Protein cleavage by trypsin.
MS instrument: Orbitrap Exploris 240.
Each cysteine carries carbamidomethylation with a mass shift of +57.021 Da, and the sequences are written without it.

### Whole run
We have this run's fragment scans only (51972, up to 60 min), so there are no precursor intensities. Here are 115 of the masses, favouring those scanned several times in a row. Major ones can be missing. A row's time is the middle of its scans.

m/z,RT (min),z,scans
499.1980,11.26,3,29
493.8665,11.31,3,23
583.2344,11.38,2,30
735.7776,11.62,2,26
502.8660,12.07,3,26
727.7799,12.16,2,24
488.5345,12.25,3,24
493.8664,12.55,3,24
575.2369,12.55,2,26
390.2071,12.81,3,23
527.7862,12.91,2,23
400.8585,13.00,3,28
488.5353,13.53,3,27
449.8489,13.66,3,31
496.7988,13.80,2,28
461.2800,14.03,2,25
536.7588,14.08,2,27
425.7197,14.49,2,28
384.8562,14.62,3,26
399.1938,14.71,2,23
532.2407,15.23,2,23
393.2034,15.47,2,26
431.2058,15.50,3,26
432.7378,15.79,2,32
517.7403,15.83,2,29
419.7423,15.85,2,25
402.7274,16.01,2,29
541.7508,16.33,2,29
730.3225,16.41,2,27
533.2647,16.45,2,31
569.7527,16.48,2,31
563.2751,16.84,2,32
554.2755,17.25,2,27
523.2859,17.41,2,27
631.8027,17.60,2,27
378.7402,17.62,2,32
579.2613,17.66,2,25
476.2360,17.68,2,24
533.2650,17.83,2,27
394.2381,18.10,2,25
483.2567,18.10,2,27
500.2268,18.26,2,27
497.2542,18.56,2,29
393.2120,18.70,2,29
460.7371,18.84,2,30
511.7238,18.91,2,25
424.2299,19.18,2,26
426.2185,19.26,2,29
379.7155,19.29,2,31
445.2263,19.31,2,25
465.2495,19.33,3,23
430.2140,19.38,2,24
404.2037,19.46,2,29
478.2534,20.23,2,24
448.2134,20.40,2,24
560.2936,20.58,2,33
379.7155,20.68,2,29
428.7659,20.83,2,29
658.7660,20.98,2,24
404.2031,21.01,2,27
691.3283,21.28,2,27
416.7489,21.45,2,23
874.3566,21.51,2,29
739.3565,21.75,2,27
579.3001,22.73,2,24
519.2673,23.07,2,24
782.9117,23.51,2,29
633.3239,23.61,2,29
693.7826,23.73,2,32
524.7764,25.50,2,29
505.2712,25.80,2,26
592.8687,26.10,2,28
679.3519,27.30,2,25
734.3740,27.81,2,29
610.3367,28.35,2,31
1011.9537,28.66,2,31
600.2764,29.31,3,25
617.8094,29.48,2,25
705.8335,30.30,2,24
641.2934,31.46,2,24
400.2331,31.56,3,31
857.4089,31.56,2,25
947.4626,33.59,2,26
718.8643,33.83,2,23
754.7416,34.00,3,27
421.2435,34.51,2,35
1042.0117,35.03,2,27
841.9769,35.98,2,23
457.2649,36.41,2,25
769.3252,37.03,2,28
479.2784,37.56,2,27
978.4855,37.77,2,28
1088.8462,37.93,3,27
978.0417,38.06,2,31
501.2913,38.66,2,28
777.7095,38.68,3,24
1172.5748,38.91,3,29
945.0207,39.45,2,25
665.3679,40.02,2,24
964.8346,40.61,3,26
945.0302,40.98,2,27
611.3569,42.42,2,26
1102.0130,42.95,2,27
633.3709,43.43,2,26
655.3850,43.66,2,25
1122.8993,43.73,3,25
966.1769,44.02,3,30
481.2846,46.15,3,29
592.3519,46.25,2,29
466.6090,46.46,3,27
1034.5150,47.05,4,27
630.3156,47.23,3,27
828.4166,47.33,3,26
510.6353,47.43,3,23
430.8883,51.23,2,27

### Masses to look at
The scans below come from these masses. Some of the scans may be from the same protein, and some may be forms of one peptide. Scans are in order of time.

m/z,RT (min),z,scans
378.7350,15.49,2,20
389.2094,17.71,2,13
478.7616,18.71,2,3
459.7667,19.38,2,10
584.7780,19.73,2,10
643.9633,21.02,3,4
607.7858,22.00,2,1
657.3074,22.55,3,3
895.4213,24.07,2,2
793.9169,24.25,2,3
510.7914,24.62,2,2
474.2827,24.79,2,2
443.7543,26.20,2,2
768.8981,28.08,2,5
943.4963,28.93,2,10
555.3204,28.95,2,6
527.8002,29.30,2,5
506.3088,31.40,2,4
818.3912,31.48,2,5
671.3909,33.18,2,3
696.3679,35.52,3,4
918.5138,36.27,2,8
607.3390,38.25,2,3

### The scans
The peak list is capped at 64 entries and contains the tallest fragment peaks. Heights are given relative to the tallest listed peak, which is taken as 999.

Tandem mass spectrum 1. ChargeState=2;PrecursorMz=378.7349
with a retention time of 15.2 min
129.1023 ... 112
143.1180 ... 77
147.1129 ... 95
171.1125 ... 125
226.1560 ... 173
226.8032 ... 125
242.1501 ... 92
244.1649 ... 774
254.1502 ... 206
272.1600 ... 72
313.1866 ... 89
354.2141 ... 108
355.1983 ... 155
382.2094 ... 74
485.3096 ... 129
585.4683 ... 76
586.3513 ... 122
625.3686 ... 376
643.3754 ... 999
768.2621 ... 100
Annotation:
y1-H2O: 129.1023
a2: 143.1180
y1: 147.1129
b2: 171.1125
y2-H2O: 226.1560
int. LQ: 242.1501
y2: 244.1649
b3-H2O: 254.1502
b3: 272.1600
y6-H2O++: 313.1866
y3-H2O: 354.2141
y3-NH3: 355.1983
y4: 485.3096
y5: 586.3513
y6-H2O: 625.3686
y6: 643.3754
Top candidate: LGTLQPK
Certainty: 99%
Alternative assignments: none found

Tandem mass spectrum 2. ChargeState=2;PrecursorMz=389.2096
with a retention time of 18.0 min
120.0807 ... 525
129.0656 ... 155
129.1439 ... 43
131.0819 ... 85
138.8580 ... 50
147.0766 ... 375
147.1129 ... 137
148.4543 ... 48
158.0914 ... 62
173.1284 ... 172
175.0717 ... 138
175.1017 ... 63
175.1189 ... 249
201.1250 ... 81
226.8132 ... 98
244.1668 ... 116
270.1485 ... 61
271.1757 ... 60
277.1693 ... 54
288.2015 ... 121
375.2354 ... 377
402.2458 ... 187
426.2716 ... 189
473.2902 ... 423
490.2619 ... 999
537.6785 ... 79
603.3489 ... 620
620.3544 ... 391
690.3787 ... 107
Annotation:
a2: 147.0766
y1-NH3: 158.0914
int. SL-CO: 173.1284
b2: 175.0717
y1: 175.1189
int. SL: 201.1250
b3-H2O: 270.1485
y2-NH3: 271.1757
y2: 288.2015
y3: 375.2354
y4: 490.2619
y5: 603.3489
y6: 690.3787
Top candidate: SSLDSLR
Certainty: 99%
Alternative assignments: none found

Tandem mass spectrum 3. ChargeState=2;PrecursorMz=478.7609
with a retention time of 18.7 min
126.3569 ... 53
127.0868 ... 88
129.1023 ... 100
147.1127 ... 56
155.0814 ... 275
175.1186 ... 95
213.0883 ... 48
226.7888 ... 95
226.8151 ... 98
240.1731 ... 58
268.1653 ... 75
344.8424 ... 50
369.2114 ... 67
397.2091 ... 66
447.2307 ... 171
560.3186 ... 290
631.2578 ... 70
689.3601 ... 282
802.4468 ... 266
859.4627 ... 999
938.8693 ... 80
Annotation:
a2: 127.0868
b2: 155.0814
y1: 175.1186
a3: 240.1731
b3: 268.1653
a4: 369.2114
b4: 397.2091
y4: 447.2307
y5: 560.3186
y6: 689.3601
y7: 802.4468
y8: 859.4627
Top candidate: PGLELSGQR
Certainty: 99%
Alternative assignments: none found

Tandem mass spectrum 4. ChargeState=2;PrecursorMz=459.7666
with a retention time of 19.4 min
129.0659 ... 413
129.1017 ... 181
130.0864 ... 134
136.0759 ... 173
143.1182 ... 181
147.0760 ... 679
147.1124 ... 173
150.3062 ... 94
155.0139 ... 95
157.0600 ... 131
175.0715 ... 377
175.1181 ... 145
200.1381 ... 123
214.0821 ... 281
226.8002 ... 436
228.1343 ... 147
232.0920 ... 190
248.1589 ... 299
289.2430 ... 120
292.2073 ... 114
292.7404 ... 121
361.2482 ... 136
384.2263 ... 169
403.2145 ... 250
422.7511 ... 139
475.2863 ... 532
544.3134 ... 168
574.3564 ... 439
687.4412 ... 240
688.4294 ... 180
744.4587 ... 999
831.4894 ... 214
Annotation:
y1-H2O: 129.1017
y1-NH3: 130.0864
a2: 147.0760
y1: 147.1124
b2-H2O: 157.0600
b2: 175.0715
int. NI-CO: 200.1381
b3-H2O: 214.0821
int. NI: 228.1343
b3: 232.0920
y2: 248.1589
y3: 361.2482
int. GLVN: 384.2263
y4: 475.2863
y5: 574.3564
y6: 687.4412
y7: 744.4587
y8: 831.4894
Top candidate: SSGLVNITK
Certainty: 99%
Alternative assignments: none found

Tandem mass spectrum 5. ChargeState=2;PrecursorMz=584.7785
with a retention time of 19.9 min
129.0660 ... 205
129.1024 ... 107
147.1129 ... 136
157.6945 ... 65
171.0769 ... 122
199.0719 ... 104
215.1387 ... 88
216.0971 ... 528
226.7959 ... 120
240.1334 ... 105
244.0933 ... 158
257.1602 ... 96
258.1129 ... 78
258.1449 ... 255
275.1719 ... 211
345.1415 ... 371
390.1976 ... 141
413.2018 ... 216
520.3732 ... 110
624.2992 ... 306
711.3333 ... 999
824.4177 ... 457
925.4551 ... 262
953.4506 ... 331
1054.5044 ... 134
Annotation:
y1-H2O: 129.1024
y1: 147.1129
b2-NH3: 199.0719
b2: 216.0971
int. NE: 244.0933
y2-H2O: 257.1602
y2-NH3: 258.1449
y2: 275.1719
b3: 345.1415
y3: 390.1976
y5: 624.2992
y6: 711.3333
y7: 824.4177
y8: 953.4506
Top candidate: TNELSSFDQK
Certainty: 99%
Alternative assignments: none found

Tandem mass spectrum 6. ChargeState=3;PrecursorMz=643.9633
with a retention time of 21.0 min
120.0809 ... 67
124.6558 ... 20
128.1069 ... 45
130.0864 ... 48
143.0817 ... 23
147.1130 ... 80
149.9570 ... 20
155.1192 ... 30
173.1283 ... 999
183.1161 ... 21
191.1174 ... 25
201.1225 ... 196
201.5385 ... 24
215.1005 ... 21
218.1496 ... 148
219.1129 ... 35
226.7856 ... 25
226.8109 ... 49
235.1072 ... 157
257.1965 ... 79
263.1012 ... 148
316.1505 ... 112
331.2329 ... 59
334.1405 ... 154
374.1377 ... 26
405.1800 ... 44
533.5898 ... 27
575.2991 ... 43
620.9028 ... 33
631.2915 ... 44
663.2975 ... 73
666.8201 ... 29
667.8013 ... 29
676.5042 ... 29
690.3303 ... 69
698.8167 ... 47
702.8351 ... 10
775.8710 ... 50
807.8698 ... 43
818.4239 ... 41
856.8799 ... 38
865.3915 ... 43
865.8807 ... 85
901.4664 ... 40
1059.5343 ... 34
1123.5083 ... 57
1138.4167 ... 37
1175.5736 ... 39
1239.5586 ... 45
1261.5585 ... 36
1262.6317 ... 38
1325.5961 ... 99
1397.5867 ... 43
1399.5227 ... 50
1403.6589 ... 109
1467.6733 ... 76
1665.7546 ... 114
Annotation:
Imm-F: 120.0809
y1-NH3: 130.0864
int. AA: 143.0817
y1: 147.1130
a2: 173.1283
b2-H2O: 183.1161
int. FA-CO: 191.1174
b2: 201.1225
int. VD: 215.1005
y2: 218.1496
int. FA: 219.1129
int. DF-CO: 235.1072
int. DF: 263.1012
b3: 316.1505
y3: 331.2329
int. DFA: 334.1405
int. DFAA: 405.1800
y5: 575.2991
y12++: 663.2975
y13-CH4SO++: 666.8201
y6: 690.3303
y13++: 698.8167
y15-CH4SO++: 775.8710
y15++: 807.8698
y7: 818.4239
b16++: 856.8799
y16++: 865.3915
y8-CH4SO: 901.4664
y10-CH4SO: 1059.5343
y12: 1325.5961
y14-CH4SO: 1403.6589
y14: 1467.6733
y16-CH4SO: 1665.7546
Top candidate: TVDFAASDSAM[+15.9949]KDEDIAK
Certainty: 99%
Alternative assignments: none found

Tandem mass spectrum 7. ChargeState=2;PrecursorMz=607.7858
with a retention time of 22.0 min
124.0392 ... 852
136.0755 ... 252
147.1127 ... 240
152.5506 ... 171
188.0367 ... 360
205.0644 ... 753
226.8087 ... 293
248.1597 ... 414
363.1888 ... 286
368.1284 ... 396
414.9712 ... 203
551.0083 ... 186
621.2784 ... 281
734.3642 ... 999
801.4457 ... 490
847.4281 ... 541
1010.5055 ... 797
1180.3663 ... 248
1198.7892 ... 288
Annotation:
Imm-Y: 136.0755
y1: 147.1127
b2: 205.0644
y2: 248.1597
y3: 363.1888
b3: 368.1284
y5: 621.2784
y6: 734.3642
y8: 1010.5055
Top candidate: GM[+15.9949]YLLEEDTK
Certainty: 99%
Alternative assignments: none found

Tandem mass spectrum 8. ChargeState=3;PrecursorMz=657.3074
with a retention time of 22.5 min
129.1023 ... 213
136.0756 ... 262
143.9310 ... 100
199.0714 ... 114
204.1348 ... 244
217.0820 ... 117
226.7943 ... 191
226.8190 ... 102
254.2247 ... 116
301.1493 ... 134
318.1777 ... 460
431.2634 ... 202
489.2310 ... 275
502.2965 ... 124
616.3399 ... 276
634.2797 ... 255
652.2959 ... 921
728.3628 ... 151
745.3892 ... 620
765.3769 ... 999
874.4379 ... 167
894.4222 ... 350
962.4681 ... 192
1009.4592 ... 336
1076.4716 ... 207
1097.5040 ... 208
Annotation:
y1-H2O: 129.1023
y2: 204.1348
y3-NH3: 301.1493
y3: 318.1777
y4: 431.2634
b5: 489.2310
y5: 502.2965
y6: 616.3399
y7-NH3: 728.3628
y7: 745.3892
y8: 874.4379
b10-H2O: 1076.4716
Top candidate: KGSTDFIEDTEENALNGK selected as M+2
Certainty: 75%
Alternative assignments: KGSTDFIEDTEEN[+0.9840]ALNGK selected as M+1 (confidence 15%)
The 1 Da shift has two readings: isotope or deamidation.

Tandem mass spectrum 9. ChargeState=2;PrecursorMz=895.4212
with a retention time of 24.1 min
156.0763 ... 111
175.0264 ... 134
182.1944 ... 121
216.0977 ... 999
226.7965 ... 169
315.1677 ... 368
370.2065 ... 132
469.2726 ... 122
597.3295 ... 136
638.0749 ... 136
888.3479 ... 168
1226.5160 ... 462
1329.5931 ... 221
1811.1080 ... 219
Annotation:
y1: 156.0763
b2: 216.0977
b3: 315.1677
y3: 370.2065
y4: 469.2726
y6: 597.3295
Top candidate: SQVFSTADDNQGAVTIH
Certainty: 90%
Alternative assignments: none found

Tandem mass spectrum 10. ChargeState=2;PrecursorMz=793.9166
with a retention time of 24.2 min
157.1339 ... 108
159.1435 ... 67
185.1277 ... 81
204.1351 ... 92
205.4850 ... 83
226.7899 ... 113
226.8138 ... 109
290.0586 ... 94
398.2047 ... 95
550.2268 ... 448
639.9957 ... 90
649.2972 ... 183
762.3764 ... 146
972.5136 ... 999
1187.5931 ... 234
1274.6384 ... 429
Annotation:
a2: 157.1339
b2: 185.1277
y2: 204.1351
y5: 550.2268
y6: 649.2972
y7: 762.3764
y9: 972.5136
y12: 1187.5931
y13: 1274.6384
Top candidate: IAQSGGTPLLVCADGK
Certainty: 99%
Alternative assignments: none found

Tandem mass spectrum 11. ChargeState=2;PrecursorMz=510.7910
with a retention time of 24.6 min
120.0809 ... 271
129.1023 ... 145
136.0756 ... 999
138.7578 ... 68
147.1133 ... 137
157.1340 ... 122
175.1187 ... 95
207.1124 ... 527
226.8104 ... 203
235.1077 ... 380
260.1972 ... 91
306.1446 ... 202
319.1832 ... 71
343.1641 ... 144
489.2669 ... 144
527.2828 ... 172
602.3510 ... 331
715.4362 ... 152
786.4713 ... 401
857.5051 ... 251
Annotation:
y1-H2O: 129.1023
Imm-Y: 136.0756
y1: 147.1133
a2: 207.1124
b2: 235.1077
y2: 260.1972
b3: 306.1446
int. IND: 343.1641
y4: 489.2669
y5: 602.3510
y6: 715.4362
y7: 786.4713
y8: 857.5051
Top candidate: YAAIINDIK
Certainty: 99%
Alternative assignments: none found

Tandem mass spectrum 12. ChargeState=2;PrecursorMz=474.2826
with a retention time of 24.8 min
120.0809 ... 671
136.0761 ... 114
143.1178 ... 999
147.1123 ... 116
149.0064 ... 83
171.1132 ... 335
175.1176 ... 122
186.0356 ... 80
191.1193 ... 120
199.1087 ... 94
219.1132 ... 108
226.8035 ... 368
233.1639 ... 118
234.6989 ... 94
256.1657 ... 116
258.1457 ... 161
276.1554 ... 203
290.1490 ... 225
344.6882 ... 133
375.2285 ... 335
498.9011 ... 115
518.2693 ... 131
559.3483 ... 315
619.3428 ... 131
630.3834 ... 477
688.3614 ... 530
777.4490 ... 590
Annotation:
Imm-F: 120.0809
a2: 143.1178
y1: 147.1123
b2: 171.1132
int. FA-CO: 191.1193
int. FA: 219.1132
int. AAI: 256.1657
y2-H2O: 258.1457
y2: 276.1554
int. FAA: 290.1490
y3: 375.2285
y5: 559.3483
y6: 630.3834
y7: 777.4490
Top candidate: AVFAAIVEK
Certainty: 95%
Alternative assignments: none found

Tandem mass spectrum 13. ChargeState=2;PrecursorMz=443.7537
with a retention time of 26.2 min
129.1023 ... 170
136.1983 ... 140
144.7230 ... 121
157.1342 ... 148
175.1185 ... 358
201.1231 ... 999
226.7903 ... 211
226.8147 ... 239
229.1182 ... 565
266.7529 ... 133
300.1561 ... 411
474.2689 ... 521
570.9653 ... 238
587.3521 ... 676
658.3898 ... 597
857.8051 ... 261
Annotation:
y1: 175.1185
a2: 201.1231
b2: 229.1182
b3: 300.1561
y4: 474.2689
y5: 587.3521
y6: 658.3898
Top candidate: DLALIADR
Certainty: 99%
Alternative assignments: none found

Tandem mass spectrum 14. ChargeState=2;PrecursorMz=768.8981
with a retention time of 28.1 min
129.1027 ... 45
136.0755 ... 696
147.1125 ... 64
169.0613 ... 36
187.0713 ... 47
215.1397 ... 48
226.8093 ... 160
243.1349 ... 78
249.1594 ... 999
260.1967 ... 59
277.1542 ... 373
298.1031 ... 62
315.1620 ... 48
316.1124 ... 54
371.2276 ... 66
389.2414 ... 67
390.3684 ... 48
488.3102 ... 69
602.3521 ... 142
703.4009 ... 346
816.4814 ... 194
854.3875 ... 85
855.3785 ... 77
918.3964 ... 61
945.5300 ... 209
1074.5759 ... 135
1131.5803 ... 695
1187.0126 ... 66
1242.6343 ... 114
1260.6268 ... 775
Annotation:
y1-H2O: 129.1027
Imm-Y: 136.0755
y1: 147.1125
int. EG-H2O: 169.0613
int. EG: 187.0713
int. LT: 215.1397
int. LE: 243.1349
a2: 249.1594
y2: 260.1967
b2: 277.1542
int. EGE-H2O: 298.1031
int. EGE: 316.1124
y3-H2O: 371.2276
y3: 389.2414
y4: 488.3102
y5: 602.3521
y6: 703.4009
y7: 816.4814
y8: 945.5300
y9: 1074.5759
y10: 1131.5803
y11-H2O: 1242.6343
y11: 1260.6268
Top candidate: YLEGEELTNVEIK
Certainty: 99%
Alternative assignments: none found

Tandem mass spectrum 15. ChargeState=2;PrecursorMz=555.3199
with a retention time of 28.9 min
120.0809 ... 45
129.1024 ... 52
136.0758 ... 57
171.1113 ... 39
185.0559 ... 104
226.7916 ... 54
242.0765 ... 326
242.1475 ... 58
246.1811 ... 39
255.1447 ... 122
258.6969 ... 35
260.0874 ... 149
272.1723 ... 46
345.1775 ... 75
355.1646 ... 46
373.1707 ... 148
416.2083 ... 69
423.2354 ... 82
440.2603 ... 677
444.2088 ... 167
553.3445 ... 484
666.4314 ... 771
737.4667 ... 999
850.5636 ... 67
Annotation:
int. GL: 171.1113
b2-H2O: 185.0559
b3-H2O: 242.0765
int. GLA: 242.1475
y2-NH3: 255.1447
b3: 260.0874
y2: 272.1723
a4: 345.1775
b4-H2O: 355.1646
b4: 373.1707
y4-NH3: 423.2354
y4: 440.2603
b5: 444.2088
y5: 553.3445
y6: 666.4314
y7: 737.4667
y8: 850.5636
Top candidate: DSGLAIIPAPR
Certainty: 99%
Alternative assignments: none found

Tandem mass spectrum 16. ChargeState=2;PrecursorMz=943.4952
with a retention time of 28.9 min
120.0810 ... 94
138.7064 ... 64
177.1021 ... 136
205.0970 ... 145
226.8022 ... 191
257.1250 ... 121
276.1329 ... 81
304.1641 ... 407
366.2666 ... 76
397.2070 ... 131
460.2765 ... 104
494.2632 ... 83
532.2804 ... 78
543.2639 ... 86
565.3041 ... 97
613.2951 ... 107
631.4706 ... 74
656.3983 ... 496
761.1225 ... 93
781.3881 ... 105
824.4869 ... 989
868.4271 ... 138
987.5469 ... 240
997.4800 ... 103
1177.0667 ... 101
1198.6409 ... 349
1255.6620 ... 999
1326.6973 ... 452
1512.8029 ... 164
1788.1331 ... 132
Annotation:
Imm-F: 120.0810
a2: 177.1021
b2: 205.0970
int. AGQ: 257.1250
b3: 304.1641
int. APVE: 397.2070
y4: 460.2765
y6: 656.3983
y8: 824.4869
y9: 987.5469
y11: 1198.6409
y12: 1255.6620
y13: 1326.6973
Top candidate: GFVAGQAGPNYPAPVEAIK
Certainty: 99%
Alternative assignments: none found

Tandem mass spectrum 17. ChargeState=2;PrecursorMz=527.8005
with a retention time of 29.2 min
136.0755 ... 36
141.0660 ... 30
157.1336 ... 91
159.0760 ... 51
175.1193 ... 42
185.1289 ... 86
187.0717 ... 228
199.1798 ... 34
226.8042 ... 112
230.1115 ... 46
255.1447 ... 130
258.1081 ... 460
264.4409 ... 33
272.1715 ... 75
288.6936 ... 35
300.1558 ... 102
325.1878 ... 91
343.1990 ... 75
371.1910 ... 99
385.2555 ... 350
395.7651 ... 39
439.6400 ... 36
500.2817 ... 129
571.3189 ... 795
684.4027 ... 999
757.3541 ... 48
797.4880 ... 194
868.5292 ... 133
Annotation:
int. AL-CO: 157.1336
a2: 159.0760
y1: 175.1193
int. AL: 185.1289
b2: 187.0717
a3: 230.1115
y2-NH3: 255.1447
b3: 258.1081
y2: 272.1715
int. DAL: 300.1558
a4: 343.1990
b4: 371.1910
y3: 385.2555
y4: 500.2817
y5: 571.3189
y6: 684.4027
y7: 797.4880
y8: 868.5292
Top candidate: ADALLADLPR
Certainty: 99%
Alternative assignments: none found

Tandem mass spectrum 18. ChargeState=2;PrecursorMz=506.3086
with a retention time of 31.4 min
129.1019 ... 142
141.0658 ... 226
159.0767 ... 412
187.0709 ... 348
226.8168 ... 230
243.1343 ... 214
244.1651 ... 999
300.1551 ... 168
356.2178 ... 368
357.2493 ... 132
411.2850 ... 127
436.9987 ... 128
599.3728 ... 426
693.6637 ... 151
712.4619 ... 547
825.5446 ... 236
Annotation:
y1-H2O: 129.1019
a2: 159.0767
b2: 187.0709
int. EL: 243.1343
y2: 244.1651
b3: 300.1551
int. ELL: 356.2178
y3: 357.2493
y5: 599.3728
y6: 712.4619
y7: 825.5446
Top candidate: GELLEILPK
Certainty: 99%
Alternative assignments: none found

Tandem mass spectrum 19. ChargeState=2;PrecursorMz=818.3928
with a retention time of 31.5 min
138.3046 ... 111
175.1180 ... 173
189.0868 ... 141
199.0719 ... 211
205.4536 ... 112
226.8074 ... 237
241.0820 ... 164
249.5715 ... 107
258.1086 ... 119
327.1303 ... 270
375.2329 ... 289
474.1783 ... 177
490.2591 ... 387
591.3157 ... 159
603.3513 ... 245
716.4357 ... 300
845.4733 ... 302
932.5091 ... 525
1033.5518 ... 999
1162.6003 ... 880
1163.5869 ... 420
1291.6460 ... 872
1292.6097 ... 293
Annotation:
y1: 175.1180
a2: 189.0868
b2-H2O: 199.0719
int. QE: 258.1086
b3-H2O: 327.1303
y3: 375.2329
b4: 474.1783
y4: 490.2591
y5: 603.3513
y6: 716.4357
y7: 845.4733
y8: 932.5091
y9: 1033.5518
y10: 1162.6003
y11: 1291.6460
Top candidate: DTQEETSELLDLSR
Certainty: 99%
Alternative assignments: none found

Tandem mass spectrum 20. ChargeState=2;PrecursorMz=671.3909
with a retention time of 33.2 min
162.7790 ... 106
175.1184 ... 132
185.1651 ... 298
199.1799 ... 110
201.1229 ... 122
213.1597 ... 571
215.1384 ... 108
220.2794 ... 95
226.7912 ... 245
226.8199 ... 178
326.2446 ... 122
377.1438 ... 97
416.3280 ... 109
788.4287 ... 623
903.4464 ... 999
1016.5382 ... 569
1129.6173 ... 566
Annotation:
y1: 175.1184
a2: 185.1651
int. SL: 201.1229
b2: 213.1597
b3: 326.2446
y7: 788.4287
y8: 903.4464
y9: 1016.5382
y10: 1129.6173
Top candidate: LVLLDGQEVSLR
Certainty: 90%
Alternative assignments: none found

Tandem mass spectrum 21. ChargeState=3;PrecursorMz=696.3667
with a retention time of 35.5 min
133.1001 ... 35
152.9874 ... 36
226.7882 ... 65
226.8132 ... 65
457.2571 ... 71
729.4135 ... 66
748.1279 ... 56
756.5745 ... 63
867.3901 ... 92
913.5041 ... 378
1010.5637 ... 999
Annotation:
y8++: 457.2571
y6: 729.4135
b8: 867.3901
y8: 913.5041
y9: 1010.5637
Top candidate: IADSM[+15.9949]GYIPLPPSVVEQVR
Certainty: 60%
Alternative assignments: other (confidence 40%)

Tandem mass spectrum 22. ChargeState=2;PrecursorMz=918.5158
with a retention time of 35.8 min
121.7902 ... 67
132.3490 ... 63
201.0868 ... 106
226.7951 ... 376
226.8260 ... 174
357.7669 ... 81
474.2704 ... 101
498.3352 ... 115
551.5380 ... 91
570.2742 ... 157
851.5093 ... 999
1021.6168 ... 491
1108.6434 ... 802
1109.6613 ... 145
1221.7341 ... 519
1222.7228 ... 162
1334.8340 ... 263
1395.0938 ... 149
Annotation:
b2: 201.0868
y4: 498.3352
y7: 851.5093
y9: 1021.6168
y10: 1108.6434
y11: 1221.7341
y12: 1334.8340
Top candidate: AETEALLSGLPQQPLLR
Certainty: 90%
Alternative assignments: none found

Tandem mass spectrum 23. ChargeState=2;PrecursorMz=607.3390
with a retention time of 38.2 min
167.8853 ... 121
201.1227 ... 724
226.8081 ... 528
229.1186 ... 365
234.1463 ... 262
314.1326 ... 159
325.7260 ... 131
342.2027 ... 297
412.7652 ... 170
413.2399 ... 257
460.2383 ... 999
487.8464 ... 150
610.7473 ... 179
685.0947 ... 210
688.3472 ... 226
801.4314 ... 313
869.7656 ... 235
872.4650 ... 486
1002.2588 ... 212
Annotation:
a2: 201.1227
b2: 229.1186
y2: 234.1463
int. PES: 314.1326
b3: 342.2027
b4: 413.2399
y4: 460.2383
y6: 688.3472
y7: 801.4314
y8: 872.4650
Top candidate: DIIALLDPESK
Certainty: 99%
Alternative assignments: none found

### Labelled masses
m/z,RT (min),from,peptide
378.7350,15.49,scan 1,LGTLQPK
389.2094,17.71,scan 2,SSLDSLR
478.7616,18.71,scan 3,PGLELSGQR
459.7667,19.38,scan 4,SSGLVNITK
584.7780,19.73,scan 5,TNELSSFDQK
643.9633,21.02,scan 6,TVDFAASDSAM[+15.9949]KDEDIAK
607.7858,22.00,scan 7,GM[+15.9949]YLLEEDTK
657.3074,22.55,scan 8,KGSTDFIEDTEENALNGK selected as M+2 (uncertain)
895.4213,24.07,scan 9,SQVFSTADDNQGAVTIH
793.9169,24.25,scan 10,IAQSGGTPLLVCADGK
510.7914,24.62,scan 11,YAAIINDIK
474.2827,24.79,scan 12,AVFAAIVEK
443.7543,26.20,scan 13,DLALIADR
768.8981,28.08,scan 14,YLEGEELTNVEIK
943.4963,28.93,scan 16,GFVAGQAGPNYPAPVEAIK
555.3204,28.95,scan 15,DSGLAIIPAPR
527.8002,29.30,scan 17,ADALLADLPR
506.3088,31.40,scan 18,GELLEILPK
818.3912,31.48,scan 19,DTQEETSELLDLSR
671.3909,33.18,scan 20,LVLLDGQEVSLR
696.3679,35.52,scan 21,IADSM[+15.9949]GYIPLPPSVVEQVR (uncertain)
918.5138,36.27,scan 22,AETEALLSGLPQQPLLR
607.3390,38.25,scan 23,DIIALLDPESK